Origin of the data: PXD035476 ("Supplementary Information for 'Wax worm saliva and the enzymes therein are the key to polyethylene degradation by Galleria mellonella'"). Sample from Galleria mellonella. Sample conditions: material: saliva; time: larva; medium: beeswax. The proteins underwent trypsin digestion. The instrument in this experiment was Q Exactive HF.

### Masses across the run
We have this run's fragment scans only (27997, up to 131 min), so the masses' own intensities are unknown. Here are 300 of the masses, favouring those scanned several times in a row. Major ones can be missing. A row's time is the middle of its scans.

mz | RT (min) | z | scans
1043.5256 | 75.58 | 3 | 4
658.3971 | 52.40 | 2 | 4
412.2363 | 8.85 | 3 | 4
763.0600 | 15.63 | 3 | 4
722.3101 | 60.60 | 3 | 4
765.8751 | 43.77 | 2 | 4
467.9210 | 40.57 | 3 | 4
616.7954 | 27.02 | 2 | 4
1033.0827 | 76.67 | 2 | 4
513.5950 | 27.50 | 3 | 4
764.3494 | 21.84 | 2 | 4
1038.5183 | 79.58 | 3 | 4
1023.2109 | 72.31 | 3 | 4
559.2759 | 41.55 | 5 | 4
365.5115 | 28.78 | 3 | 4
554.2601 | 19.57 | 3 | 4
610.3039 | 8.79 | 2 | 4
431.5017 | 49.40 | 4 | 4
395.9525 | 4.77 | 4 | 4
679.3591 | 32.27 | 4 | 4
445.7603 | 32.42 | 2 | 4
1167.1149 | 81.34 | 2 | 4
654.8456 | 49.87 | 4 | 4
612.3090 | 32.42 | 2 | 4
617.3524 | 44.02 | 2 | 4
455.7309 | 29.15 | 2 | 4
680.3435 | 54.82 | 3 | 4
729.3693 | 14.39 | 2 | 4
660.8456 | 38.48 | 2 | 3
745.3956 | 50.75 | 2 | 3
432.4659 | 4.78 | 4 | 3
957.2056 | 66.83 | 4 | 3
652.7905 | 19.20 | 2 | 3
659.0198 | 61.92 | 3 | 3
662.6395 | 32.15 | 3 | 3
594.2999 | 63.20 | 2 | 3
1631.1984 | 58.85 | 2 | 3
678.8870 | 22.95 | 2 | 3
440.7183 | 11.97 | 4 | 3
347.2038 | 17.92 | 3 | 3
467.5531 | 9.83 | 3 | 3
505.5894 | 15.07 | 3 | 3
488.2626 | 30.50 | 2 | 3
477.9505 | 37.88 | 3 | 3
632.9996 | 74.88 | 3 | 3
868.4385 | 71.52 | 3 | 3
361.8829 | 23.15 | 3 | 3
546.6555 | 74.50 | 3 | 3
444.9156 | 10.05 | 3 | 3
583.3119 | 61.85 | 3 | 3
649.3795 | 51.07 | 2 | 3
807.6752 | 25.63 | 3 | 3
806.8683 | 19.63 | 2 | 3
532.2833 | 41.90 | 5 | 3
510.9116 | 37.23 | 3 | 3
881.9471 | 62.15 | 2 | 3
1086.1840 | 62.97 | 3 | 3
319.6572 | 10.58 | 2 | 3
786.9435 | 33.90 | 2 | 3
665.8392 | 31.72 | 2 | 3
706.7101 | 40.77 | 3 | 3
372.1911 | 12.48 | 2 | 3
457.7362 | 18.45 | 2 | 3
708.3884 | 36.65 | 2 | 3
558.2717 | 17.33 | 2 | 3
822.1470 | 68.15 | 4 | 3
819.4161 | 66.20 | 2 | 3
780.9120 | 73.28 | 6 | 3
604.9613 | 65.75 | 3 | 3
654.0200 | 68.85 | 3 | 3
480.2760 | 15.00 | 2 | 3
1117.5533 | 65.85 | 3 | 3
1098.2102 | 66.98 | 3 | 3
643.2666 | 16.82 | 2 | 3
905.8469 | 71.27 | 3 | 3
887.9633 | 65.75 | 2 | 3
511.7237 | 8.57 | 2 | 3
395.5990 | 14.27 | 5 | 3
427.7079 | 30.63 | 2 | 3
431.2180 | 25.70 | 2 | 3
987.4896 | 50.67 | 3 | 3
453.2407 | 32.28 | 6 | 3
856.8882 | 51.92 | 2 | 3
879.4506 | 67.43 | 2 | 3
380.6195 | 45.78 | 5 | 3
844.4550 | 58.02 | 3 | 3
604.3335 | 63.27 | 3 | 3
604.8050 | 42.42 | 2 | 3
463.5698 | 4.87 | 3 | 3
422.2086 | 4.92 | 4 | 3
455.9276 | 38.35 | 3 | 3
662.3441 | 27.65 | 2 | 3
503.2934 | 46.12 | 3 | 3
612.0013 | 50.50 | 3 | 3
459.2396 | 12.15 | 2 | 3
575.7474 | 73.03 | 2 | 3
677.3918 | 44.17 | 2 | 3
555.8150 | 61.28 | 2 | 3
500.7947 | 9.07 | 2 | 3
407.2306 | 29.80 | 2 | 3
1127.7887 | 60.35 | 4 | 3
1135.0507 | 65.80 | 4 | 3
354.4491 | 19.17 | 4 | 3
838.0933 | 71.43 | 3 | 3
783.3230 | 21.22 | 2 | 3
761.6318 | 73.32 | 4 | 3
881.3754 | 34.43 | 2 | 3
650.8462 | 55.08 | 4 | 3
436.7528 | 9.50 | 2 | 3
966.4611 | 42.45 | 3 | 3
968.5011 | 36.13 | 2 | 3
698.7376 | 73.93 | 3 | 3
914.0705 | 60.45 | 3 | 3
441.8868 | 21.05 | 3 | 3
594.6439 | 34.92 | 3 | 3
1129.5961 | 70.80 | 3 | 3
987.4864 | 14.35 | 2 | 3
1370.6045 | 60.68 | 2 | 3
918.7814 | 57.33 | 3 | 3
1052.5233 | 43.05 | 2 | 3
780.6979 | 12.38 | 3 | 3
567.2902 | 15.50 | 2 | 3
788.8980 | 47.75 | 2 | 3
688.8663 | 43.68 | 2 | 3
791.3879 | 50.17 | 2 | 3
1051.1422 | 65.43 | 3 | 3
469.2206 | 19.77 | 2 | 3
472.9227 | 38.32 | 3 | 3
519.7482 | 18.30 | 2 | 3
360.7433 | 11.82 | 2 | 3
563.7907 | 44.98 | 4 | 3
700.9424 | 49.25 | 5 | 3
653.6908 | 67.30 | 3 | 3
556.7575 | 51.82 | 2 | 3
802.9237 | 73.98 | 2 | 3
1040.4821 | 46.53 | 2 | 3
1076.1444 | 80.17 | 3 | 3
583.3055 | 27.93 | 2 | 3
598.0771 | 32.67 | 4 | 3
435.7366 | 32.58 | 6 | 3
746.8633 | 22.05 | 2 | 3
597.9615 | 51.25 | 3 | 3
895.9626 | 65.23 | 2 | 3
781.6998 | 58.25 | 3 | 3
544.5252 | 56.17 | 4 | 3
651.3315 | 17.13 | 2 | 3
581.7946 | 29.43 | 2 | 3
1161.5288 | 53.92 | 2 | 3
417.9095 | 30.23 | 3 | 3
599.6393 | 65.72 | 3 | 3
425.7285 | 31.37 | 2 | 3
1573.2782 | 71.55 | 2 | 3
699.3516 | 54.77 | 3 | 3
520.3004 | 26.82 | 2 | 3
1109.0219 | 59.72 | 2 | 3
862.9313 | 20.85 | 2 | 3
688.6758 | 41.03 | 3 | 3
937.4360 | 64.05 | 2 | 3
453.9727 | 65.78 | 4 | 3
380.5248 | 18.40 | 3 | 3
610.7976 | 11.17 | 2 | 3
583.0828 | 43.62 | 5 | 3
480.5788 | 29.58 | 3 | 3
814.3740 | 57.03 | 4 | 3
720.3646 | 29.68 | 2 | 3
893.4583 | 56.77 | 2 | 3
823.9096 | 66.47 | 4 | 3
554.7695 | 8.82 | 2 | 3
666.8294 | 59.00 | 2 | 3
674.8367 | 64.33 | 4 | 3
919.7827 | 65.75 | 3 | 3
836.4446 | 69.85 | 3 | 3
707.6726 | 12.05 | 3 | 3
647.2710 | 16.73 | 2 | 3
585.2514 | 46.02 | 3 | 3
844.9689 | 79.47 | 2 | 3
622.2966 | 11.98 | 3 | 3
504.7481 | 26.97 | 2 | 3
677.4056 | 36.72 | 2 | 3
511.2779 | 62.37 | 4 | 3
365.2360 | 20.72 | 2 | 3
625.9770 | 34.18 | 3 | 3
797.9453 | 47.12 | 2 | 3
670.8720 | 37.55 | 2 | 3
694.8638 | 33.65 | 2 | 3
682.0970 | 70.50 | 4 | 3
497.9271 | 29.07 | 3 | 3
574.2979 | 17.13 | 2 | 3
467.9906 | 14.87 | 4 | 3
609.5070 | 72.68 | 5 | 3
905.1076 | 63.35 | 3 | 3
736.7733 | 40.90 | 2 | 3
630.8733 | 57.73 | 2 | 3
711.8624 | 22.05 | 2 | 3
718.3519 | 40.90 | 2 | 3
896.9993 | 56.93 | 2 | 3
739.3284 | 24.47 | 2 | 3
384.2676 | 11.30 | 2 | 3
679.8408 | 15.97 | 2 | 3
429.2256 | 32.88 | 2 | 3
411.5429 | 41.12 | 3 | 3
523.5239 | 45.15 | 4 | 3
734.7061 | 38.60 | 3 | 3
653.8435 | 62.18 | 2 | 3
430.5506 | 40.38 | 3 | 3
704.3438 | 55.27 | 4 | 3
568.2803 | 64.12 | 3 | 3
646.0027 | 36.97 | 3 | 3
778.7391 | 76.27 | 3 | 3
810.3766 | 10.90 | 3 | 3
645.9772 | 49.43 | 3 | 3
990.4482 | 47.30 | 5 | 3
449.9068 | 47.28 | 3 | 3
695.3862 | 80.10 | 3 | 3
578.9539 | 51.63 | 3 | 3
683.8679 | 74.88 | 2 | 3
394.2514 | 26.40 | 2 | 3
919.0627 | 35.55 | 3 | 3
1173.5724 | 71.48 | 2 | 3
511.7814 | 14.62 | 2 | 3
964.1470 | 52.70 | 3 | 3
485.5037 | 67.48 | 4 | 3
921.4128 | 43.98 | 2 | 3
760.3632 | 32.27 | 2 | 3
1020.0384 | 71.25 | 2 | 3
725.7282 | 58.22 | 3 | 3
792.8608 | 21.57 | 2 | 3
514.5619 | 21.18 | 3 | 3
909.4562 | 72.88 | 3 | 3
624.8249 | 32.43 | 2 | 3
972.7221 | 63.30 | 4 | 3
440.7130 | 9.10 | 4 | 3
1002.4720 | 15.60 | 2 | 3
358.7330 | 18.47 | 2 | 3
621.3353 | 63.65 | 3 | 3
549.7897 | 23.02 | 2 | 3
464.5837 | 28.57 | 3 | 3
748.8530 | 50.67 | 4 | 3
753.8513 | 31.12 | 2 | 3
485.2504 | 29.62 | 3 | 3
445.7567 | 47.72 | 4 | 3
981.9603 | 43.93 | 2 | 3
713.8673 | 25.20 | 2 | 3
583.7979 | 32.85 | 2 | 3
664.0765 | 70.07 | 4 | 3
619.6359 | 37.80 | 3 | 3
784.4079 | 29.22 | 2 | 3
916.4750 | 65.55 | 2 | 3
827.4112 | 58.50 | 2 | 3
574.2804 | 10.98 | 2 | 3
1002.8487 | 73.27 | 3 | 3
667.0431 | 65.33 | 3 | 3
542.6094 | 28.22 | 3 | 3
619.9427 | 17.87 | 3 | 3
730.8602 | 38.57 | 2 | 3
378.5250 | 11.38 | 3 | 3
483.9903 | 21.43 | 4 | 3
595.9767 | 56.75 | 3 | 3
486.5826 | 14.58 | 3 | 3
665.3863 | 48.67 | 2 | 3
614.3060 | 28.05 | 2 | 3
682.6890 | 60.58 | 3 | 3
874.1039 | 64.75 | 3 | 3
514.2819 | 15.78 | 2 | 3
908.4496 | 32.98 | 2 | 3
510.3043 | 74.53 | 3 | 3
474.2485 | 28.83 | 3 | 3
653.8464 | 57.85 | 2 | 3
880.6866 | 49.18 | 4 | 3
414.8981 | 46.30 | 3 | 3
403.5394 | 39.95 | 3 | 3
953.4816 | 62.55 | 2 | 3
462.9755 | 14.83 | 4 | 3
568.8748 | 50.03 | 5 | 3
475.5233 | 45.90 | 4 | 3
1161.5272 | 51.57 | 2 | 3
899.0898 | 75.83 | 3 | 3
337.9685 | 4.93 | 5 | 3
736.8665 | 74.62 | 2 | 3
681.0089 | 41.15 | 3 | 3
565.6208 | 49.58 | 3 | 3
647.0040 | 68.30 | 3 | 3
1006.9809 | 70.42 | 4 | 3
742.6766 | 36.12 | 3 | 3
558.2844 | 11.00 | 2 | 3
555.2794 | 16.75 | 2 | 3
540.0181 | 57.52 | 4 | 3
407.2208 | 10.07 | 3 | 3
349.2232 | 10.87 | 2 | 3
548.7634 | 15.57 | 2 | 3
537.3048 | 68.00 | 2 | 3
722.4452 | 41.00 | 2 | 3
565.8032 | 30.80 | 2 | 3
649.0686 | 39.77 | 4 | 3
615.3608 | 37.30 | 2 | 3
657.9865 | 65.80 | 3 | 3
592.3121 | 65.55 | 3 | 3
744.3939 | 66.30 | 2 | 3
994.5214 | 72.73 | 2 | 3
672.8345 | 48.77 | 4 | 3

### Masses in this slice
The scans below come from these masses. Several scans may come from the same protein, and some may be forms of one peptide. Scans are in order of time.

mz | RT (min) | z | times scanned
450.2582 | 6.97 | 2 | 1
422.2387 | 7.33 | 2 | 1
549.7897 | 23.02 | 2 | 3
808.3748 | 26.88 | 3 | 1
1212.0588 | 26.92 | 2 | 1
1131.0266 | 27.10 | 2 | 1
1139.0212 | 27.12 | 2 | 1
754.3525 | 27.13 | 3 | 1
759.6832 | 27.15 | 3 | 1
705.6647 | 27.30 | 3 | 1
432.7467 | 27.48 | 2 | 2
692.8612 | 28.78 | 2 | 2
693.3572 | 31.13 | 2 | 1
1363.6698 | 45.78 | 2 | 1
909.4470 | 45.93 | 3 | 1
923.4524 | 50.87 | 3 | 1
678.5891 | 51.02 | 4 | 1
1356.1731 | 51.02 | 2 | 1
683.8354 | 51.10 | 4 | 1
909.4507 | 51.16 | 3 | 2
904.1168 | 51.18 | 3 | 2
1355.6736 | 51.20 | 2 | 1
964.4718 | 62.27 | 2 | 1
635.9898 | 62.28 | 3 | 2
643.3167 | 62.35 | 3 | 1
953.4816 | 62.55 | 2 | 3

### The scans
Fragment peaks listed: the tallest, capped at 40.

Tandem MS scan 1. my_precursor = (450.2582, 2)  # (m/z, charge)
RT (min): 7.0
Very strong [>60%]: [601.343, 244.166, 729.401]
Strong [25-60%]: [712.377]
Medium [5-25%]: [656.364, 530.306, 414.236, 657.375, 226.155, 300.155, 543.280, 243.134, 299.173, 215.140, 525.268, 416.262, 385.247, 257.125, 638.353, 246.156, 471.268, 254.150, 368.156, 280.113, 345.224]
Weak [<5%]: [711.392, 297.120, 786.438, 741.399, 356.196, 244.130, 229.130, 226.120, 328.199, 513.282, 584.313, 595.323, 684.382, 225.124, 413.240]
Top candidate: [Carbamidomethyl]-IQANAVAR
Posterior probability: 90%
Fragment matches: 246.156 -> y2 | 345.224 -> y3 | 416.262 -> y4 | 530.306 -> y5 | 601.343 -> y6 | 729.401 -> y7 | 299.173 -> b2 | 229.130 -> y2-NH3 | 328.199 -> y3-NH3 | 513.282 -> y5-NH3 | 584.313 -> y6-NH3 | 712.377 -> y7-NH3 | 257.125 -> int. ANA | 356.196 -> int. ANAV

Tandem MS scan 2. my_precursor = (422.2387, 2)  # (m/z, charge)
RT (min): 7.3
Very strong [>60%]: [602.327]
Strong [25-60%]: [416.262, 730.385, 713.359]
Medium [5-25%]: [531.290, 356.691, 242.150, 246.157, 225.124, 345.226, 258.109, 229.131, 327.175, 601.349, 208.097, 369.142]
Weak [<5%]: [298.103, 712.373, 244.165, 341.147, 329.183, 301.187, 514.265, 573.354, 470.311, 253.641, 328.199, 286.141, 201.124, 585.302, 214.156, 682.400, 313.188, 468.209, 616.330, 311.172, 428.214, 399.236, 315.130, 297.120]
Compared with scan 1, this peptide measures about 56.04 Da lighter. The peaks in common include that scan's y2, y3 and y4.
Top candidate: IQAN[Deamidated]AVAR
Posterior probability: 99%
Fragment matches: 246.157 -> y2 | 345.226 -> y3 | 416.262 -> y4 | 531.290 -> y5 | 602.327 -> y6 | 730.385 -> y7 | 242.150 -> b2 | 313.188 -> b3 | 428.214 -> b4 | 229.131 -> y2-NH3 | 328.199 -> y3-NH3 | 399.236 -> y4-NH3 | 514.265 -> y5-NH3 | 585.302 -> y6-NH3 | 713.359 -> y7-NH3 | 225.124 -> b2-NH3 | 214.156 -> a2 | 258.109 -> int. AN[Deamidated]A | 286.141 -> int. N[Deamidated]AV | 315.130 -> int. QAN[Deamidated]

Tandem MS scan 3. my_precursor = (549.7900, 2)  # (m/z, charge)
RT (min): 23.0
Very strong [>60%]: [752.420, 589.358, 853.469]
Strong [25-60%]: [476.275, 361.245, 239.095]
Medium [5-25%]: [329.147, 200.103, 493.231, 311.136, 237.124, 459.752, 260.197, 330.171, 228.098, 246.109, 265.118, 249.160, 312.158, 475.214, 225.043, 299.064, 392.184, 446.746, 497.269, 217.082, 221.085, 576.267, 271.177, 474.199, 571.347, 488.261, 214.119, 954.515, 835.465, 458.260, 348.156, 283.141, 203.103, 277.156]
Top candidate: SGTTYIDTLK
Posterior probability: 99%
Fragment matches: 260.197 -> y2 | 361.245 -> y3 | 476.275 -> y4 | 589.358 -> y5 | 752.420 -> y6 | 853.469 -> y7 | 954.515 -> y8 | 246.109 -> b3 | 458.260 -> y4-H2O | 571.347 -> y5-H2O | 835.465 -> y7-H2O | 497.269 -> y9-H2O++ | 228.098 -> b3-H2O | 329.147 -> b4-H2O | 203.103 -> int. TT | 217.082 -> int. DT | 237.124 -> int. TY-CO | 249.160 -> int. YI-CO | 265.118 -> int. TY | 277.156 -> int. YI | 392.184 -> int. YID | 493.231 -> int. TYID

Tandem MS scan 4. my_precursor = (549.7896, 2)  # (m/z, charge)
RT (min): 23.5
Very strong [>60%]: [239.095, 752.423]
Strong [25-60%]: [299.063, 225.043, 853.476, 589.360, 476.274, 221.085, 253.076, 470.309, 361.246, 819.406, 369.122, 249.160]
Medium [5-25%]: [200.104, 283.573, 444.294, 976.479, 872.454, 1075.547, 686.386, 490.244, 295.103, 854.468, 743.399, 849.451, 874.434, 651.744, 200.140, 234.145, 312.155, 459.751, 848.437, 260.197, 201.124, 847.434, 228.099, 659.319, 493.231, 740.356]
Same precursor as scan 3. The peaks in common include scan 3's y2, y3, y4, y5, y6 and y7.
Top candidate: SGTTYIDTLK
Posterior probability: 99%
Fragment matches: 260.197 -> y2 | 361.246 -> y3 | 476.274 -> y4 | 589.360 -> y5 | 752.423 -> y6 | 853.476 -> y7 | 228.099 -> b3-H2O | 493.231 -> int. TYID

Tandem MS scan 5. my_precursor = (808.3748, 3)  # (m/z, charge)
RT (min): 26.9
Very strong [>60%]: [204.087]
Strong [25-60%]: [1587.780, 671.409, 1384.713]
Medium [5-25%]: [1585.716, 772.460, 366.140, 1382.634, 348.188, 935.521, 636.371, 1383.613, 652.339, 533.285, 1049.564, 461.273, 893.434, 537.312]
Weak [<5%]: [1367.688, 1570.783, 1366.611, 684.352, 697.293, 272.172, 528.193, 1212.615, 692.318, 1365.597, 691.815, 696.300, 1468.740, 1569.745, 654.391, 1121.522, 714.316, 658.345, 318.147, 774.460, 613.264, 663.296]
Top candidate: ATYNYTPIINSK carrying about 1038 Da of N-glycan of unsettled composition
Posterior probability: 90%
Fragment matches: 348.188 -> y3 | 461.273 -> y4 | 671.409 -> y6 | 772.460 -> y7 | 935.521 -> y8 | 1049.564 -> y9 | 613.264 -> b5 | 714.316 -> b6 | 318.147 -> b3-H2O | 696.300 -> b6-H2O | 204.087 -> ox HexNAc | 366.140 -> ox HexHexNAc | 528.193 -> ox Hex2HexNAc | 1384.713 -> Y0 | 1587.780 -> Y1

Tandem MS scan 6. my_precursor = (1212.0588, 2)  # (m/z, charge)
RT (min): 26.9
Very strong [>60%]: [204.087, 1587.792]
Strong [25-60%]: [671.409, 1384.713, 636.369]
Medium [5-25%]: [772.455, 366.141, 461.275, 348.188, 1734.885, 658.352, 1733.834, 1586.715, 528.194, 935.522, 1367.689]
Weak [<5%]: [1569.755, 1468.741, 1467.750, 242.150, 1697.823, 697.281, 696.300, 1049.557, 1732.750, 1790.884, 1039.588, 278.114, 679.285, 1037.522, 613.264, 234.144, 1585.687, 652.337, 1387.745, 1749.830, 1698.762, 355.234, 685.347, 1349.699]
Top candidate: ATYNYTPIINSK, glycosylated (about 1038 Da of glycan, composition uncertain)
Posterior probability: 90%
Fragment matches: 234.144 -> y2 | 348.188 -> y3 | 461.275 -> y4 | 671.409 -> y6 | 772.455 -> y7 | 935.522 -> y8 | 1049.557 -> y9 | 613.264 -> b5 | 1037.522 -> b9 | 696.300 -> b6-H2O | 697.281 -> b6-NH3 | 204.087 -> ox HexNAc | 366.141 -> ox HexHexNAc | 528.194 -> ox Hex2HexNAc | 1384.713 -> Y0 | 1587.792 -> Y1 | 1733.834 -> Y1+Fuc | 1790.884 -> Y2 | 278.114 -> int. YN

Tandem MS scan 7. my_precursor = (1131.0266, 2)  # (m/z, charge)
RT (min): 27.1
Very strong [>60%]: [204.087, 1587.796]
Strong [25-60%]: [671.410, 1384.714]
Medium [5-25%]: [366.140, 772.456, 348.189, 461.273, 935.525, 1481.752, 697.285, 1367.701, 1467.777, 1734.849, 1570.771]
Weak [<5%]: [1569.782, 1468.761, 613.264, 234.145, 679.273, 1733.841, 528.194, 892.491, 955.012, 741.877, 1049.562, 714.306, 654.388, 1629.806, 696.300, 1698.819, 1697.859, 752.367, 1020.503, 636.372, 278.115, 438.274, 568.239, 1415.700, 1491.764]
Top candidate: ATYN[Glycan:HexNAc2Hex2Fuc1]YTPIINSK
Posterior probability: 90%
Fragment matches: 234.145 -> y2 | 348.189 -> y3 | 461.273 -> y4 | 671.410 -> y6 | 772.456 -> y7 | 935.525 -> y8 | 1049.562 -> y9 | 613.264 -> b5 | 714.306 -> b6 | 654.388 -> y6-NH3 | 696.300 -> b6-H2O | 697.285 -> b6-NH3 | 1020.503 -> b9-NH3 | 204.087 -> ox HexNAc | 366.140 -> ox HexHexNAc | 528.194 -> ox Hex2HexNAc | 1384.714 -> Y0 | 1587.796 -> Y1 | 1733.841 -> Y1+Fuc | 278.115 -> int. YN | 438.274 -> int. PIIN | 1734.849 -> Y1+Fuc M+1

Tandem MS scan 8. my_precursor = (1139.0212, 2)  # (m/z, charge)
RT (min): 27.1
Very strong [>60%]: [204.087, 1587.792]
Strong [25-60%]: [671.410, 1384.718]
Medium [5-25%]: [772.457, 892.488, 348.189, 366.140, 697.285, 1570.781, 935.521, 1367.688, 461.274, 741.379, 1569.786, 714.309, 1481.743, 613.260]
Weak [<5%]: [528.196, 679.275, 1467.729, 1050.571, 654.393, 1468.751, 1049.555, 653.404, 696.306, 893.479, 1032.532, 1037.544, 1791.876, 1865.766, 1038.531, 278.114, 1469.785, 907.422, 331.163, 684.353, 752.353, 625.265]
Top candidate: ATYN[Glycan:HexNAc2Hex3]YTPIINSK
Posterior probability: 90%
Fragment matches: 348.189 -> y3 | 461.274 -> y4 | 671.410 -> y6 | 772.457 -> y7 | 935.521 -> y8 | 1049.555 -> y9 | 613.260 -> b5 | 714.309 -> b6 | 1037.544 -> b9 | 331.163 -> y3-NH3 | 653.404 -> y6-H2O | 654.393 -> y6-NH3 | 1032.532 -> y9-NH3 | 696.306 -> b6-H2O | 697.285 -> b6-NH3 | 907.422 -> b8-NH3 | 204.087 -> ox HexNAc | 366.140 -> ox HexHexNAc | 528.196 -> ox Hex2HexNAc | 1384.718 -> Y0 | 1587.792 -> Y1 | 278.114 -> int. YN

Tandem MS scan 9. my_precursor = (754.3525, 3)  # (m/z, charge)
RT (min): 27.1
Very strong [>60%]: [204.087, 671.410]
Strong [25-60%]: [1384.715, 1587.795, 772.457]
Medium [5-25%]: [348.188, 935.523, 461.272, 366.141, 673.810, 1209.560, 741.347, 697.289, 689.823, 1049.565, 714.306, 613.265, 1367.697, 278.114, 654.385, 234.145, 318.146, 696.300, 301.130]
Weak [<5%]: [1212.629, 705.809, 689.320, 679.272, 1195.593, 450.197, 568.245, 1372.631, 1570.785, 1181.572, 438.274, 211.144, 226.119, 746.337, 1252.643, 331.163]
Top candidate: ATYNYTPIINSK plus an N-glycan near 876 Da; its composition is open
Posterior probability: 90%
Fragment matches: 234.145 -> y2 | 348.188 -> y3 | 461.272 -> y4 | 671.410 -> y6 | 772.457 -> y7 | 935.523 -> y8 | 1049.565 -> y9 | 1212.629 -> y10 | 450.197 -> b4 | 613.265 -> b5 | 714.306 -> b6 | 331.163 -> y3-NH3 | 654.385 -> y6-NH3 | 1195.593 -> y10-NH3 | 318.146 -> b3-H2O | 696.300 -> b6-H2O | 697.289 -> b6-NH3 | 204.087 -> ox HexNAc | 366.141 -> ox HexHexNAc | 1384.715 -> Y0 | 1587.795 -> Y1 | 211.144 -> int. PI | 278.114 -> int. YN | 438.274 -> int. PIIN

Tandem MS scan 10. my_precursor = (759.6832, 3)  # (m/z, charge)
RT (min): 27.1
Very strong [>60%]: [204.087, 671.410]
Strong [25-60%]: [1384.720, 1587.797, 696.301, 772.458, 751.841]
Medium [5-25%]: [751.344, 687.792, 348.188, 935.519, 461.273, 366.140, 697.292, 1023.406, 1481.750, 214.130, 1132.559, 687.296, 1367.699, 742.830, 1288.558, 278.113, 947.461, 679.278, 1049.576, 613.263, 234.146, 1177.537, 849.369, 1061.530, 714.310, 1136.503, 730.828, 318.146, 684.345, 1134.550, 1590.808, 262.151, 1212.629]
Top candidate: ATYN[Glycan:HexNAc2Hex3]YTPIINSK
Posterior probability: 90%
Fragment matches: 234.146 -> y2 | 348.188 -> y3 | 461.273 -> y4 | 671.410 -> y6 | 772.458 -> y7 | 935.519 -> y8 | 1212.629 -> y10 | 613.263 -> b5 | 714.310 -> b6 | 318.146 -> b3-H2O | 696.301 -> b6-H2O | 1134.550 -> b10-NH3 | 204.087 -> ox HexNAc | 366.140 -> ox HexHexNAc | 1384.720 -> Y0 | 1587.797 -> Y1 | 278.113 -> int. YN

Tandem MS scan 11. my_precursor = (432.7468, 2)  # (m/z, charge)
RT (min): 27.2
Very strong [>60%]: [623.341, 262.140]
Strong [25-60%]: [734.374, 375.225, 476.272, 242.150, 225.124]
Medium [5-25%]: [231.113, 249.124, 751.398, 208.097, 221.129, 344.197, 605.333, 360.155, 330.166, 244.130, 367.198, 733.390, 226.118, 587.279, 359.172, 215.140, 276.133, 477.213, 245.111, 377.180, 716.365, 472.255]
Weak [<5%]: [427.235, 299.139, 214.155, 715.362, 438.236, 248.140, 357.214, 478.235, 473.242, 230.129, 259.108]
Top candidate: LQFTLDK
Posterior probability: 99%
Fragment matches: 262.140 -> y2 | 375.225 -> y3 | 476.272 -> y4 | 623.341 -> y5 | 751.398 -> y6 | 242.150 -> b2 | 244.130 -> y2-H2O | 245.111 -> y2-NH3 | 357.214 -> y3-H2O | 230.129 -> y4-NH3++ | 605.333 -> y5-H2O | 733.390 -> y6-H2O | 734.374 -> y6-NH3 | 367.198 -> y6-H2O++ | 225.124 -> b2-NH3 | 472.255 -> b4-H2O | 473.242 -> b4-NH3 | 214.155 -> a2 | 215.140 -> int. TL | 221.129 -> int. FT-CO | 231.113 -> int. FT-H2O | 248.140 -> int. QF-CO | 249.124 -> int. FT | 276.133 -> int. QF | 330.166 -> int. TLD | 359.172 -> int. QFT-H2O | 377.180 -> int. QFT

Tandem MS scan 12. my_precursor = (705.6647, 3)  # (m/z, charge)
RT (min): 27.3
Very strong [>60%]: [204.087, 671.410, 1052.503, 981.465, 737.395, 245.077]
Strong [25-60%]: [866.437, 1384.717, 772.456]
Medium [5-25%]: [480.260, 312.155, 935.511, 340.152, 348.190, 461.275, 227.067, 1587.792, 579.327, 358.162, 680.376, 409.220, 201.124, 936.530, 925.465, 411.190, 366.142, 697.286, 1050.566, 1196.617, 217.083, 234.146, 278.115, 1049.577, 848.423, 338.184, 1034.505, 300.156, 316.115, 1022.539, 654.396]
Top candidate: ATYN[Glycan:HexNAc2Hex2]YTPIINSK
Posterior probability: 90%
Fragment matches: 234.146 -> y2 | 348.190 -> y3 | 461.275 -> y4 | 671.410 -> y6 | 772.456 -> y7 | 935.511 -> y8 | 1049.577 -> y9 | 697.286 -> b6-NH3 | 204.087 -> ox HexNAc | 366.142 -> ox HexHexNAc | 1384.717 -> Y0 | 1587.792 -> Y1

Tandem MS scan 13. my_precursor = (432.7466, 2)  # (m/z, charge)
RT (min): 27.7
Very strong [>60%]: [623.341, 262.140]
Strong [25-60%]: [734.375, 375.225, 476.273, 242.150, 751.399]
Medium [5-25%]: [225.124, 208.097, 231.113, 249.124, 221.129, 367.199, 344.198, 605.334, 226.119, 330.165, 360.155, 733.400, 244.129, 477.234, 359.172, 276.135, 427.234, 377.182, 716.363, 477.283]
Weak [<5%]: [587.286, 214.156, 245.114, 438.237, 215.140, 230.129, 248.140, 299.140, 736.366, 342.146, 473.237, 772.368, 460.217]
Same precursor as scan 11. Recurring here: that scan's b2, y2, y3, y4, y5 and y6.
Top candidate: LQFTLDK
Posterior probability: 99%
Fragment matches: 262.140 -> y2 | 375.225 -> y3 | 476.273 -> y4 | 623.341 -> y5 | 751.399 -> y6 | 242.150 -> b2 | 244.129 -> y2-H2O | 245.114 -> y2-NH3 | 230.129 -> y4-NH3++ | 605.334 -> y5-H2O | 734.375 -> y6-NH3 | 367.199 -> y6-H2O++ | 225.124 -> b2-NH3 | 473.237 -> b4-NH3 | 214.156 -> a2 | 215.140 -> int. TL | 221.129 -> int. FT-CO | 231.113 -> int. FT-H2O | 248.140 -> int. QF-CO | 249.124 -> int. FT | 276.135 -> int. QF | 330.165 -> int. TLD | 359.172 -> int. QFT-H2O | 377.182 -> int. QFT | 477.234 -> int. FTLD

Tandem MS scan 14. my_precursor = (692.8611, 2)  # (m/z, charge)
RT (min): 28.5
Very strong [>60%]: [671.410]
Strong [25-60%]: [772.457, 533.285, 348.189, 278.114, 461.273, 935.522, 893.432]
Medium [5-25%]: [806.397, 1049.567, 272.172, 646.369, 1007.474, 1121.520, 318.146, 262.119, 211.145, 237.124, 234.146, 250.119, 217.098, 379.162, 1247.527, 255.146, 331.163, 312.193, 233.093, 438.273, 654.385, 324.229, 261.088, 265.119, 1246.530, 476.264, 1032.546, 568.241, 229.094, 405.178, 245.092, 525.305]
Top candidate: ATYNYTPIINSK
Posterior probability: 99%
Fragment matches: 234.146 -> y2 | 348.189 -> y3 | 461.273 -> y4 | 671.410 -> y6 | 772.457 -> y7 | 935.522 -> y8 | 1049.567 -> y9 | 331.163 -> y3-NH3 | 654.385 -> y6-NH3 | 1032.546 -> y9-NH3 | 318.146 -> b3-H2O | 211.145 -> int. PI | 237.124 -> int. TY-CO | 250.119 -> int. YN-CO | 265.119 -> int. TY | 278.114 -> int. YN | 312.193 -> int. TPI | 324.229 -> int. PII | 379.162 -> int. TYN | 438.273 -> int. PIIN | 525.305 -> int. PIINS
Probable co-eluting peptide: FNNNSC[Carbamidomethyl]LGGFPR [z=2] - 262.119 -> b2 | 272.172 -> y2 | 476.264 -> y4 | 533.285 -> y5 | 646.369 -> y6 | 806.397 -> y7 | 893.432 -> y8 | 1007.474 -> y9 | 1121.520 -> y10

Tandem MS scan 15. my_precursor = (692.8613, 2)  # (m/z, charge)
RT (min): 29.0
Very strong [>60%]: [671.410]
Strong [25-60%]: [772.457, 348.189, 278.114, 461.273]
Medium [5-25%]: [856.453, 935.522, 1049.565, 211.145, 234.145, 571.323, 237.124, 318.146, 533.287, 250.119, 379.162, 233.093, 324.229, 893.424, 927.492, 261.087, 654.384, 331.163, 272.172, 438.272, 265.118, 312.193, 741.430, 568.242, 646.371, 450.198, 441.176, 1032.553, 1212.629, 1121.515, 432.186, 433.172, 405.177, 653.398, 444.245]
Same precursor as scan 14. The peaks in common include scan 14's y2, y3, y4, y6, y7, y8 and y9.
Top candidate: ATYNYTPIINSK
Posterior probability: 99%
Fragment matches: 234.145 -> y2 | 348.189 -> y3 | 461.273 -> y4 | 671.410 -> y6 | 772.457 -> y7 | 935.522 -> y8 | 1049.565 -> y9 | 1212.629 -> y10 | 450.198 -> b4 | 331.163 -> y3-NH3 | 444.245 -> y4-NH3 | 653.398 -> y6-H2O | 654.384 -> y6-NH3 | 318.146 -> b3-H2O | 432.186 -> b4-H2O | 433.172 -> b4-NH3 | 211.145 -> int. PI | 237.124 -> int. TY-CO | 250.119 -> int. YN-CO | 265.118 -> int. TY | 278.114 -> int. YN | 312.193 -> int. TPI | 324.229 -> int. PII | 379.162 -> int. TYN | 438.272 -> int. PIIN | 441.176 -> int. YNY

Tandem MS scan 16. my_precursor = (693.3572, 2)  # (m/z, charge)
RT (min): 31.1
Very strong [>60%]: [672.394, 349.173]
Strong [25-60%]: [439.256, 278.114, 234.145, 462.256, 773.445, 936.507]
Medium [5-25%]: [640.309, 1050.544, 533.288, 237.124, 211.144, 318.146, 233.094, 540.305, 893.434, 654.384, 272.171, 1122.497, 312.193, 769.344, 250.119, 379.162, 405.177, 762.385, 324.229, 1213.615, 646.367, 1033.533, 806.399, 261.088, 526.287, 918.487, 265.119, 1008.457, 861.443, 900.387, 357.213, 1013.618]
Against scan 15, this peptide measures about 0.99 Da heavier. The peaks in common include scan 15's y2. Shifted by that mass: scan 15's y3 to 349.173, y4 to 462.256, y6 to 672.394, y7 to 773.445, y8 to 936.507.
Top candidate: ATYNYTPIIN[Deamidated]SK
Posterior probability: 99%
Fragment matches: 234.145 -> y2 | 349.173 -> y3 | 462.256 -> y4 | 672.394 -> y6 | 773.445 -> y7 | 936.507 -> y8 | 1050.544 -> y9 | 1213.615 -> y10 | 654.384 -> y6-H2O | 918.487 -> y8-H2O | 318.146 -> b3-H2O | 211.144 -> int. PI | 237.124 -> int. TY-CO | 250.119 -> int. YN-CO | 265.119 -> int. TY | 278.114 -> int. YN | 312.193 -> int. TPI | 324.229 -> int. PII | 379.162 -> int. TYN | 439.256 -> int. PIIN[Deamidated] | 526.287 -> int. PIIN[Deamidated]S

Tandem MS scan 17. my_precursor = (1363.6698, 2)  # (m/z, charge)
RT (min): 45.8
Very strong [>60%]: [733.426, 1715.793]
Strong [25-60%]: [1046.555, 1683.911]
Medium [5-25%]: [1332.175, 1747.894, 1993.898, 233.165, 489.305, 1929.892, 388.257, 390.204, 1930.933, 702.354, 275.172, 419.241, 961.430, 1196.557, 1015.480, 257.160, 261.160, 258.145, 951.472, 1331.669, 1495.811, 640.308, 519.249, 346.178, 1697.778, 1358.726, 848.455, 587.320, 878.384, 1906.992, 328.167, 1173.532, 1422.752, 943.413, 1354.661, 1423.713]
Top candidate: FLEESSQGTPDLTM[Oxidation]KPTDPFTIQK
Posterior probability: 99%
Fragment matches: 275.172 -> y2 | 388.257 -> y3 | 489.305 -> y4 | 733.426 -> y6 | 848.455 -> y7 | 1046.555 -> y9 | 1747.894 -> y15 | 261.160 -> b2 | 390.204 -> b3 | 519.249 -> b4 | 878.384 -> b8 | 1993.898 -> b18 | 257.160 -> y2-H2O | 258.145 -> y2-NH3 | 1683.911 -> y15-CH4SO | 961.430 -> b9-H2O | 233.165 -> a2 | 1331.669 -> parent-CH4SO++ | 1354.661 -> parent-H2O++ | 328.167 -> int. PFT-H2O | 346.178 -> int. PFT | 587.320 -> int. PFTIQ | 702.354 -> int. PDLTM[Oxidation]K | 1332.175 -> parent-CH4SO++ M+1

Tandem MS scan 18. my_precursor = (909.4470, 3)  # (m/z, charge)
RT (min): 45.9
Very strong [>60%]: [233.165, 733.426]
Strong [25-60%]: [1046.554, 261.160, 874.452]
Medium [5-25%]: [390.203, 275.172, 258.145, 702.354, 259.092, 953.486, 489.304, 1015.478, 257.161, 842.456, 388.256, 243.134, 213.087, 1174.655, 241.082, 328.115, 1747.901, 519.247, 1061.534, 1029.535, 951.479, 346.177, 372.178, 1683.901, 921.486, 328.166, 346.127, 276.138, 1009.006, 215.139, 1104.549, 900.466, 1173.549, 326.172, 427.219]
Same neutral mass as scan 17, at another charge and at about the same time. The peaks in common include scan 17's b3, b4, y2, y3, y4, y6, y9 and y15.
Top candidate: FLEESSQGTPDLTM[Oxidation]KPTDPFTIQK
Posterior probability: 90%
Fragment matches: 275.172 -> y2 | 388.256 -> y3 | 489.304 -> y4 | 733.426 -> y6 | 1046.554 -> y9 | 1174.655 -> y10 | 1747.901 -> y15 | 874.452 -> y15++ | 953.486 -> y17++ | 1104.549 -> y20++ | 261.160 -> b2 | 390.203 -> b3 | 519.247 -> b4 | 257.161 -> y2-H2O | 258.145 -> y2-NH3 | 1029.535 -> y9-NH3 | 1683.901 -> y15-CH4SO | 842.456 -> y15-CH4SO++ | 921.486 -> y17-CH4SO++ | 1009.006 -> y18-NH3++ | 233.165 -> a2 | 213.087 -> int. PD | 215.139 -> int. LT | 241.082 -> int. EE-H2O | 243.134 -> int. LE | 259.092 -> int. EE | 276.138 -> int. M[Oxidation]K | 326.172 -> int. PDL | 328.115 -> int. EES-H2O | 328.166 -> int. PFT-H2O | 346.127 -> int. EES | 346.177 -> int. PFT | 372.178 -> int. LEE | 427.219 -> int. TPDL | 702.354 -> int. PDLTM[Oxidation]K

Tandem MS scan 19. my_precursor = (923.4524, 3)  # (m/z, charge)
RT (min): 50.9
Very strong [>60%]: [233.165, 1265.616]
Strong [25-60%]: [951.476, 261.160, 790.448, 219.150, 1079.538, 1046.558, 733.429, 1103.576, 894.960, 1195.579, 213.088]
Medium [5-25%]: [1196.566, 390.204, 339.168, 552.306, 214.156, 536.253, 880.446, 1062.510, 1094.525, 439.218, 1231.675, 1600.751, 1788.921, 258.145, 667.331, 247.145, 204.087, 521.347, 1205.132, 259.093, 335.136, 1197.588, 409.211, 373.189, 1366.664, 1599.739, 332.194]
Top candidate: FLEESSQGTPDLTMK[Carboxymethyl]PTDPFTIQK
Posterior probability: 30%
Other contenders: other (confidence 70%)
Fragment matches: 733.429 -> y6 | 1046.558 -> y9 | 261.160 -> b2 | 390.204 -> b3 | 258.145 -> y2-NH3 | 233.165 -> a2

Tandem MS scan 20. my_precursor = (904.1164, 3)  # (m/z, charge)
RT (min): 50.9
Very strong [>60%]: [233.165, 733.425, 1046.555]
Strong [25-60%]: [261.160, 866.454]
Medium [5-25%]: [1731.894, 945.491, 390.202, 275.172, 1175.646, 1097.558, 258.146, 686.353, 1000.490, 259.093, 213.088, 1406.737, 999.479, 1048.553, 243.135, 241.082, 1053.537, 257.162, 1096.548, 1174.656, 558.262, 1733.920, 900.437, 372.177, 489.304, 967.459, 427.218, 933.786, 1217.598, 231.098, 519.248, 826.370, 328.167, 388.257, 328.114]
Compared with scan 18, this peptide measures about 15.99 Da lighter. Shared peaks include scan 18's b3, b4, y2, y3, y4, y6, y9 and y10. Moved by the same mass, divided by the ion's charge: scan 18's y15 to 1731.894, y15++ to 866.454, y17++ to 945.491, y20++ to 1096.548.
Top candidate: FLEESSQGTPDLTMKPTDPFTIQK
Posterior probability: 99%
Fragment matches: 275.172 -> y2 | 388.257 -> y3 | 489.304 -> y4 | 733.425 -> y6 | 1046.555 -> y9 | 1174.656 -> y10 | 1406.737 -> y12 | 1731.894 -> y15 | 866.454 -> y15++ | 945.491 -> y17++ | 1096.548 -> y20++ | 261.160 -> b2 | 390.202 -> b3 | 519.248 -> b4 | 257.162 -> y2-H2O | 258.146 -> y2-NH3 | 233.165 -> a2 | 213.088 -> int. PD | 231.098 -> int. EE-CO | 241.082 -> int. EE-H2O | 243.135 -> int. LE | 259.093 -> int. EE | 372.177 -> int. LEE | 427.218 -> int. TPDL | 558.262 -> int. PDLTM | 686.353 -> int. PDLTMK

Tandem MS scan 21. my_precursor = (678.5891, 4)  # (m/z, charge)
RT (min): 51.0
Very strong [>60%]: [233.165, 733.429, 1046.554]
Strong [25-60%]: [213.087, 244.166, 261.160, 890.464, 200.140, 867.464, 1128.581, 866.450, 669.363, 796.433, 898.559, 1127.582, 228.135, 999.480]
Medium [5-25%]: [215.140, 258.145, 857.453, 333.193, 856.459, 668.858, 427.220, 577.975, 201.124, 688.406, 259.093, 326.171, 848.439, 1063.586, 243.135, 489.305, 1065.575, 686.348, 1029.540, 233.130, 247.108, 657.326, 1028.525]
Top candidate: FLEESSQGTPDLTMKPTDPFTIQK isolated at M+1
Posterior probability: 85%
Other contenders: other (confidence 15%)
Fragment matches: 489.305 -> y4 | 733.429 -> y6 | 848.439 -> y7 | 1046.554 -> y9 | 866.450 -> y15++ | 577.975 -> y15+++ | 261.160 -> b2 | 258.145 -> y2-NH3 | 1028.525 -> y9-H2O | 1029.540 -> y9-NH3 | 857.453 -> y15-H2O++ | 233.165 -> a2 | 326.171 -> int. PDL | 427.220 -> int. TPDL

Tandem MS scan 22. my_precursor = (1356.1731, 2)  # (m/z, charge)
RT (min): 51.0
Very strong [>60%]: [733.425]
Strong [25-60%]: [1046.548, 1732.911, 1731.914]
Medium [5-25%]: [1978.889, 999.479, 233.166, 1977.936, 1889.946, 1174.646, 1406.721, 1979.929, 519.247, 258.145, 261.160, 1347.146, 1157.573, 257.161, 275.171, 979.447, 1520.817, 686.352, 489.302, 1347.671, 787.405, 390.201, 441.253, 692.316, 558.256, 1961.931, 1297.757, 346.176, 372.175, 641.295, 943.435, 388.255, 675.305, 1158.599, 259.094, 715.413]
Top candidate: FLEESSQGTPDLTMKPTDPFTIQK isolated at M+1
Posterior probability: 99%
Fragment matches: 275.171 -> y2 | 388.255 -> y3 | 489.302 -> y4 | 733.425 -> y6 | 1046.548 -> y9 | 1174.646 -> y10 | 1406.721 -> y12 | 1731.914 -> y15 | 1889.946 -> y17 | 261.160 -> b2 | 390.201 -> b3 | 519.247 -> b4 | 979.447 -> b9 | 1977.936 -> b18 | 257.161 -> y2-H2O | 258.145 -> y2-NH3 | 715.413 -> y6-H2O | 675.305 -> b6-H2O | 233.166 -> a2 | 1347.146 -> parent-NH3++ | 259.094 -> int. EE | 346.176 -> int. PFT | 372.175 -> int. LEE | 558.256 -> int. PDLTM | 686.352 -> int. PDLTMK | 1732.911 -> y15 M+1

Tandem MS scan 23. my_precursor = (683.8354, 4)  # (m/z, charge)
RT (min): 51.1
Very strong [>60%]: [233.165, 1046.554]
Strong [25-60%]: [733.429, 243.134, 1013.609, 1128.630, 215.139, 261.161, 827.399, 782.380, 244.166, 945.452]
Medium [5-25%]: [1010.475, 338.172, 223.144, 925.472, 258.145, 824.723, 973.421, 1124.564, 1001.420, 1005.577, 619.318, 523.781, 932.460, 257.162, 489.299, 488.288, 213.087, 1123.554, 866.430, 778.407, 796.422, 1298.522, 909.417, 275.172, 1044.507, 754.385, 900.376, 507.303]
Top candidate: not identified

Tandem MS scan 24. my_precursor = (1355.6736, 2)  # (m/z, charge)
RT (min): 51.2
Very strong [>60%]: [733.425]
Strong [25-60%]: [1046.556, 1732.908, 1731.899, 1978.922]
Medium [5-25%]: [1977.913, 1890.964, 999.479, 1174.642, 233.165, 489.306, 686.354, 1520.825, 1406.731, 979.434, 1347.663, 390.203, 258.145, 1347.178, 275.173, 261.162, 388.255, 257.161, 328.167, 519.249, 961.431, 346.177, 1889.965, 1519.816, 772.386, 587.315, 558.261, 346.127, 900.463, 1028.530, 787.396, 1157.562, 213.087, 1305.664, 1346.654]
Same neutral mass as scan 20, at another charge and at about the same time. Shared peaks include scan 20's y2, y3, y4, y6, y9, y10, y12 and y15.
Top candidate: FLEESSQGTPDLTMKPTDPFTIQK
Posterior probability: 99%
Fragment matches: 275.173 -> y2 | 388.255 -> y3 | 489.306 -> y4 | 733.425 -> y6 | 1046.556 -> y9 | 1174.642 -> y10 | 1305.664 -> y11 | 1406.731 -> y12 | 1519.816 -> y13 | 1731.899 -> y15 | 1889.965 -> y17 | 261.162 -> b2 | 390.203 -> b3 | 519.249 -> b4 | 979.434 -> b9 | 1977.913 -> b18 | 257.161 -> y2-H2O | 258.145 -> y2-NH3 | 1028.530 -> y9-H2O | 961.431 -> b9-H2O | 233.165 -> a2 | 1346.654 -> parent-H2O++ | 1347.178 -> parent-NH3++ | 213.087 -> int. PD | 328.167 -> int. LTM-H2O | 346.127 -> int. EES | 346.177 -> int. LTM | 558.261 -> int. PDLTM | 587.315 -> int. PFTIQ | 686.354 -> int. PDLTMK | 1520.825 -> y13 M+1 | 1732.908 -> y15 M+1 | 1890.964 -> y17 M+1 | 1978.922 -> b18 M+1

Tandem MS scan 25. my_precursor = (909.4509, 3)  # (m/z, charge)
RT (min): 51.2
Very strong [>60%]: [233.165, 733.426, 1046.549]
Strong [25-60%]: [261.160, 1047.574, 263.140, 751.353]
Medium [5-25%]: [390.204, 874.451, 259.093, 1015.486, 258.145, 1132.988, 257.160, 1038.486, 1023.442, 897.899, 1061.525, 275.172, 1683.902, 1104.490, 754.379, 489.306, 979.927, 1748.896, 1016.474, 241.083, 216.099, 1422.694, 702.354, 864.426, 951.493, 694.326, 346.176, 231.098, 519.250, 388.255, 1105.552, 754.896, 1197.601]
The same neutral mass as scan 17, in a different charge state, but 5 min later. Shared peaks include that scan's b2, b3, b4, y2, y3, y4, y6 and y9.
Top candidate: FLEESSQGTPDLTM[Oxidation]KPTDPFTIQK
Posterior probability: 90%
Fragment matches: 275.172 -> y2 | 388.255 -> y3 | 489.306 -> y4 | 733.426 -> y6 | 1046.549 -> y9 | 874.451 -> y15++ | 261.160 -> b2 | 390.204 -> b3 | 519.250 -> b4 | 257.160 -> y2-H2O | 258.145 -> y2-NH3 | 1683.902 -> y15-CH4SO | 233.165 -> a2 | 216.099 -> int. SQ | 231.098 -> int. EE-CO | 241.083 -> int. EE-H2O | 259.093 -> int. EE | 346.176 -> int. PFT | 702.354 -> int. PDLTM[Oxidation]K

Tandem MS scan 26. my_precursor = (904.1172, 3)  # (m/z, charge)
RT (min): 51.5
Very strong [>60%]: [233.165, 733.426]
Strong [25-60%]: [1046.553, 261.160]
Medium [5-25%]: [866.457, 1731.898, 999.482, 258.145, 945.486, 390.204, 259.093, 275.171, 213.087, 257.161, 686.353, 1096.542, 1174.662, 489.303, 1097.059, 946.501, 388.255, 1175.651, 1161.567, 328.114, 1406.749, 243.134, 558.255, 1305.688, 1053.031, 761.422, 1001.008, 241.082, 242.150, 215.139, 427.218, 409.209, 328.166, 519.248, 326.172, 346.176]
Same precursor as scan 20. Recurring here: that scan's y6, y9, y10, y12, y15, y15++, y17++ and y20++.
Top candidate: FLEESSQGTPDLTMKPTDPFTIQK
Posterior probability: 99%
Fragment matches: 275.171 -> y2 | 388.255 -> y3 | 489.303 -> y4 | 733.426 -> y6 | 1046.553 -> y9 | 1174.662 -> y10 | 1305.688 -> y11 | 1406.749 -> y12 | 1731.898 -> y15 | 866.457 -> y15++ | 945.486 -> y17++ | 1053.031 -> y19++ | 1096.542 -> y20++ | 261.160 -> b2 | 390.204 -> b3 | 519.248 -> b4 | 257.161 -> y2-H2O | 258.145 -> y2-NH3 | 1001.008 -> y18-NH3++ | 233.165 -> a2 | 213.087 -> int. PD | 215.139 -> int. LT | 241.082 -> int. EE-H2O | 242.150 -> int. IQ | 243.134 -> int. LE | 259.093 -> int. EE | 326.172 -> int. PDL | 328.166 -> int. PFT-H2O | 346.176 -> int. PFT | 427.218 -> int. TPDL | 558.255 -> int. PTDPF | 686.353 -> int. PDLTMK

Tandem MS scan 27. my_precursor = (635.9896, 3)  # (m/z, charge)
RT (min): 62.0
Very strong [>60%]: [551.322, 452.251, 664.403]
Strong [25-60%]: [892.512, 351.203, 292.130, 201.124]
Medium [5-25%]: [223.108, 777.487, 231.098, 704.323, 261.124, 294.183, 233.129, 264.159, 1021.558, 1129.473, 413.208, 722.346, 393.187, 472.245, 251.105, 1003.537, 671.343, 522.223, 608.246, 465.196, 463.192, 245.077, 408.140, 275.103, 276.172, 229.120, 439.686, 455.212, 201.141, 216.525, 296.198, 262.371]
Top candidate: YQTELSYEDLIVTGFK
Posterior probability: 99%
Fragment matches: 294.183 -> y2 | 351.203 -> y3 | 452.251 -> y4 | 551.322 -> y5 | 664.403 -> y6 | 777.487 -> y7 | 892.512 -> y8 | 1021.558 -> y9 | 292.130 -> b2 | 522.223 -> b4 | 722.346 -> b6 | 1129.473 -> b9 | 276.172 -> y2-H2O | 1003.537 -> y9-H2O | 275.103 -> b2-NH3 | 704.323 -> b6-H2O | 201.124 -> int. LS | 223.108 -> int. SY-CO | 229.120 -> int. DL | 231.098 -> int. TE | 245.077 -> int. ED | 251.105 -> int. SY | 408.140 -> int. YED

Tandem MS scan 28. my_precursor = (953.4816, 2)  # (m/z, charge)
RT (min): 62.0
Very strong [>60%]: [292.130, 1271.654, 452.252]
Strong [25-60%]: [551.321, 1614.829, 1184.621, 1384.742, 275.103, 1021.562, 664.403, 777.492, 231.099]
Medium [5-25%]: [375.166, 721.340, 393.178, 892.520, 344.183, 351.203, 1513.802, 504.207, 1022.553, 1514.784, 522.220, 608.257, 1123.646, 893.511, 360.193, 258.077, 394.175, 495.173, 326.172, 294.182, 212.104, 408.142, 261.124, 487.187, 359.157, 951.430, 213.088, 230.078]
The same neutral mass as scan 27, in a different charge state and at about the same time. The peaks in common include scan 27's y2, y3, y4, y5, y6, y7, y8 and y9.
Top candidate: YQTELSYEDLIVTGFK
Posterior probability: 99%
Fragment matches: 294.182 -> y2 | 351.203 -> y3 | 452.252 -> y4 | 551.321 -> y5 | 664.403 -> y6 | 777.492 -> y7 | 892.520 -> y8 | 1021.562 -> y9 | 1184.621 -> y10 | 1271.654 -> y11 | 1384.742 -> y12 | 1614.829 -> y14 | 292.130 -> b2 | 393.178 -> b3 | 522.220 -> b4 | 275.103 -> b2-NH3 | 375.166 -> b3-H2O | 504.207 -> b4-H2O | 213.088 -> int. TE-H2O | 231.099 -> int. TE | 326.172 -> int. TEL-H2O | 344.183 -> int. TEL | 359.157 -> int. QTE | 408.142 -> int. YED | 495.173 -> int. SYED

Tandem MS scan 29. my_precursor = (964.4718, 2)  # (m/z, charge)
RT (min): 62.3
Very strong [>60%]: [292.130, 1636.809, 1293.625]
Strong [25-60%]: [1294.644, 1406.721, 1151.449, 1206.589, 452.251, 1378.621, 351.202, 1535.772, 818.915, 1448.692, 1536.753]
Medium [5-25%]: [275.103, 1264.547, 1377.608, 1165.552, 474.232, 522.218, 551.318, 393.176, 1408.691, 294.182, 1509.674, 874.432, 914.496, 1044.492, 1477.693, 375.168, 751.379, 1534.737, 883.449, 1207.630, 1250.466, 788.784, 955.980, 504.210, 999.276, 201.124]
Relative to scan 28, this peptide measures about 21.98 Da heavier. Shared peaks include scan 28's b2, b3, b4, y2, y3, y4 and y5. Moved by the same mass: that scan's y8 to 914.496, y10 to 1206.589, y11 to 1293.625, y12 to 1406.721, y14 to 1636.809.
Top candidate: YQTELSYEDLIVTGFK with a sodium ion in place of a proton (+21.982 Da); the site is not settled
Posterior probability: 90%
Fragment matches: 294.182 -> y2 | 351.202 -> y3 | 452.251 -> y4 | 551.318 -> y5 | 914.496 -> y8 | 1206.589 -> y10 | 1293.625 -> y11 | 1406.721 -> y12 | 1535.772 -> y13 | 1636.809 -> y14 | 818.915 -> y14++ | 292.130 -> b2 | 393.176 -> b3 | 522.218 -> b4 | 1151.449 -> b9 | 1264.547 -> b10 | 1377.608 -> b11 | 874.432 -> y15-NH3++ | 275.103 -> b2-NH3 | 375.168 -> b3-H2O | 504.210 -> b4-H2O | 201.124 -> int. LS | 1378.621 -> b11 M+1

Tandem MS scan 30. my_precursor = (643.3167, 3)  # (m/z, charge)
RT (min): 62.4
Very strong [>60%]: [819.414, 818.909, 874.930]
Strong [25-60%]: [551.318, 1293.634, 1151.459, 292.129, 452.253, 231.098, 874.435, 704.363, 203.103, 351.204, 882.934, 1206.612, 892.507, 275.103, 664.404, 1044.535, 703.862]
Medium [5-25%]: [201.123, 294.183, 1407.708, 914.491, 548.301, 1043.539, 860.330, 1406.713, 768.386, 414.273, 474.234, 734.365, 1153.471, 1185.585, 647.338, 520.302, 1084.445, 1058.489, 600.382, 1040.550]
The same neutral mass as scan 29, in a different charge state and at about the same time. A modification may sit on another residue here, which would move the fragments between the two sites. Recurring here: scan 29's y2, y3, y4, y5, y10, y11, y12 and y14++.
Top candidate: YQTELSYEDLIVTGFK, carrying a sodium ion in place of a proton (+21.982 Da) at an undetermined site
Posterior probability: 90%
Fragment matches: 294.183 -> y2 | 351.204 -> y3 | 452.253 -> y4 | 551.318 -> y5 | 664.404 -> y6 | 892.507 -> y8 | 1043.539 -> y9 | 1206.612 -> y10 | 1293.634 -> y11 | 1406.713 -> y12 | 703.862 -> y12++ | 768.386 -> y13++ | 818.909 -> y14++ | 882.934 -> y15++ | 292.129 -> b2 | 1151.459 -> b9 | 874.435 -> y15-NH3++ | 275.103 -> b2-NH3 | 201.123 -> int. LS | 203.103 -> int. TE-CO | 231.098 -> int. TE | 704.363 -> y12++ M+1 | 819.414 -> y14++ M+1 | 874.930 -> y15-NH3++ M+1 | 1407.708 -> y12 M+1

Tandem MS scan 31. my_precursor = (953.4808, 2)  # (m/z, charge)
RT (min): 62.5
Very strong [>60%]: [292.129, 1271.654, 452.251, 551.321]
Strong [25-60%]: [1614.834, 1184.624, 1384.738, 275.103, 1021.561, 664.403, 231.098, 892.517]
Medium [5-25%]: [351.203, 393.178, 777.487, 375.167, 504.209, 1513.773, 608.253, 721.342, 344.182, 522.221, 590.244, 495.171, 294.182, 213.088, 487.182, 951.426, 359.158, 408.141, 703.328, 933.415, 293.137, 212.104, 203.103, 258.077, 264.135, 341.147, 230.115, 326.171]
Same neutral mass as scan 27, at another charge. Recurring here: that scan's y2, y3, y4, y5, y6, y7, y8 and y9.
Top candidate: YQTELSYEDLIVTGFK
Posterior probability: 99%
Fragment matches: 294.182 -> y2 | 351.203 -> y3 | 452.251 -> y4 | 551.321 -> y5 | 664.403 -> y6 | 777.487 -> y7 | 892.517 -> y8 | 1021.561 -> y9 | 1184.624 -> y10 | 1271.654 -> y11 | 1384.738 -> y12 | 1513.773 -> y13 | 1614.834 -> y14 | 292.129 -> b2 | 393.178 -> b3 | 522.221 -> b4 | 275.103 -> b2-NH3 | 375.167 -> b3-H2O | 504.209 -> b4-H2O | 264.135 -> a2 | 203.103 -> int. TE-CO | 212.104 -> int. QT-H2O | 213.088 -> int. TE-H2O | 230.115 -> int. QT | 231.098 -> int. TE | 326.171 -> int. TEL-H2O | 341.147 -> int. QTE-H2O | 344.182 -> int. TEL | 359.158 -> int. QTE | 408.141 -> int. YED | 495.171 -> int. SYED

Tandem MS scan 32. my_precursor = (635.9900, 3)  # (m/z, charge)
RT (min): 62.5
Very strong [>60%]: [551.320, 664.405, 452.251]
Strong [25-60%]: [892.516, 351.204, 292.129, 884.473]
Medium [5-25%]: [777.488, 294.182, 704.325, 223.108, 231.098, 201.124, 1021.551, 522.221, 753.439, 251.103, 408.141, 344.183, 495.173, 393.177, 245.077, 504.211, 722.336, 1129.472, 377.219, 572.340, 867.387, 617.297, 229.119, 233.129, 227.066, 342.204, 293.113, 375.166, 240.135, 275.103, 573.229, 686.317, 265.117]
The same neutral mass as scan 28, at another charge. The peaks in common include that scan's y2, y3, y4, y5, y6, y7, y8 and y9.
Top candidate: YQTELSYEDLIVTGFK
Posterior probability: 99%
Fragment matches: 294.182 -> y2 | 351.204 -> y3 | 452.251 -> y4 | 551.320 -> y5 | 664.405 -> y6 | 777.488 -> y7 | 892.516 -> y8 | 1021.551 -> y9 | 292.129 -> b2 | 393.177 -> b3 | 522.221 -> b4 | 722.336 -> b6 | 1129.472 -> b9 | 275.103 -> b2-NH3 | 375.166 -> b3-H2O | 504.211 -> b4-H2O | 617.297 -> b5-H2O | 704.325 -> b6-H2O | 867.387 -> b7-H2O | 201.124 -> int. LS | 223.108 -> int. SY-CO | 227.066 -> int. ED-H2O | 229.119 -> int. DL | 231.098 -> int. TE | 245.077 -> int. ED | 251.103 -> int. SY | 265.117 -> int. YE-CO | 293.113 -> int. YE | 342.204 -> int. DLI | 344.183 -> int. TEL | 408.141 -> int. YED | 495.173 -> int. SYED

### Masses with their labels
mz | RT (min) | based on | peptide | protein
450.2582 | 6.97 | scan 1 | [Carbamidomethyl]-IQANAVAR | Juvenile hormone-binding protein-like (A0A6J1W7P3)
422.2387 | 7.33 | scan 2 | IQAN[Deamidated]AVAR | Juvenile hormone-binding protein-like (A0A6J1W7P3)
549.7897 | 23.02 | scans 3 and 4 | SGTTYIDTLK | Juvenile hormone-binding protein-like (A0A6J1W7P3)
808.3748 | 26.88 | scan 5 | ATYNYTPIINSK, glycosylated (about 1038 Da of glycan, composition uncertain) | Juvenile hormone-binding protein-like (A0A6J1W7P3)
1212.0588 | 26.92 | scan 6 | ATYNYTPIINSK carrying about 1038 Da of N-glycan of unsettled composition | Juvenile hormone-binding protein-like (A0A6J1W7P3)
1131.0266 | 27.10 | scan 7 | ATYN[Glycan:HexNAc2Hex2Fuc1]YTPIINSK | Juvenile hormone-binding protein-like (A0A6J1W7P3)
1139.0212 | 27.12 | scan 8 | ATYN[Glycan:HexNAc2Hex3]YTPIINSK | Juvenile hormone-binding protein-like (A0A6J1W7P3)
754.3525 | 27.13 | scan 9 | ATYNYTPIINSK, glycosylated (about 876 Da of glycan, composition uncertain) | Juvenile hormone-binding protein-like (A0A6J1W7P3)
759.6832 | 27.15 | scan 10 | ATYN[Glycan:HexNAc2Hex3]YTPIINSK | Juvenile hormone-binding protein-like (A0A6J1W7P3)
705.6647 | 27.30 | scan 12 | ATYN[Glycan:HexNAc2Hex2]YTPIINSK | Juvenile hormone-binding protein-like (A0A6J1W7P3)
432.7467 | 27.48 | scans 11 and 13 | LQFTLDK | Juvenile hormone-binding protein-like (A0A6J1W7P3)
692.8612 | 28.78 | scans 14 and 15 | ATYNYTPIINSK | Juvenile hormone-binding protein-like (A0A6J1W7P3)
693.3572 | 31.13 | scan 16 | ATYNYTPIIN[Deamidated]SK | Juvenile hormone-binding protein-like (A0A6J1W7P3)
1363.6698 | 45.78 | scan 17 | FLEESSQGTPDLTM[Oxidation]KPTDPFTIQK | Juvenile hormone-binding protein-like (A0A6J1W7P3)
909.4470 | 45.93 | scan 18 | FLEESSQGTPDLTM[Oxidation]KPTDPFTIQK | Juvenile hormone-binding protein-like (A0A6J1W7P3)
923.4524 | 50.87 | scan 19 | FLEESSQGTPDLTMK[Carboxymethyl]PTDPFTIQK (only a guess) | Juvenile hormone-binding protein-like (A0A6J1W7P3), if the peptide is right
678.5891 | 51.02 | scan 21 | FLEESSQGTPDLTMKPTDPFTIQK isolated at M+1 | Juvenile hormone-binding protein-like (A0A6J1W7P3)
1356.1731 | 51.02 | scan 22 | FLEESSQGTPDLTMKPTDPFTIQK isolated at M+1 | Juvenile hormone-binding protein-like (A0A6J1W7P3)
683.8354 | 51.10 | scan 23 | unlabelled | -
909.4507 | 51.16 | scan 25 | FLEESSQGTPDLTM[Oxidation]KPTDPFTIQK | Juvenile hormone-binding protein-like (A0A6J1W7P3)
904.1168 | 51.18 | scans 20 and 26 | FLEESSQGTPDLTMKPTDPFTIQK | Juvenile hormone-binding protein-like (A0A6J1W7P3)
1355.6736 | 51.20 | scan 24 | FLEESSQGTPDLTMKPTDPFTIQK | Juvenile hormone-binding protein-like (A0A6J1W7P3)
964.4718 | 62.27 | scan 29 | YQTELSYEDLIVTGFK, carrying a sodium ion in place of a proton (+21.982 Da) at an undetermined site | Juvenile hormone-binding protein-like (A0A6J1W7P3)
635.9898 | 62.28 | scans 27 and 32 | YQTELSYEDLIVTGFK | Juvenile hormone-binding protein-like (A0A6J1W7P3)
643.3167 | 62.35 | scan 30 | YQTELSYEDLIVTGFK with a sodium ion in place of a proton (+21.982 Da) (unlocalised) | Juvenile hormone-binding protein-like (A0A6J1W7P3)
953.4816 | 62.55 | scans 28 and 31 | YQTELSYEDLIVTGFK | Juvenile hormone-binding protein-like (A0A6J1W7P3)

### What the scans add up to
- Scans 1, 2, 3, 4, 5, 6, 7, 8, 9, 10, 11, 12, 13, 14, 15, 16, 17, 18, 20, 21, 22, 24, 25, 26, 27, 28, 29, 30, 31 and 32: 6 peptides of Juvenile hormone-binding protein-like (LOC113509632, A0A6J1W7P3). These scans cover residues 41-87 and 124-153 of its 236 residues. Scan 19 may belong here too.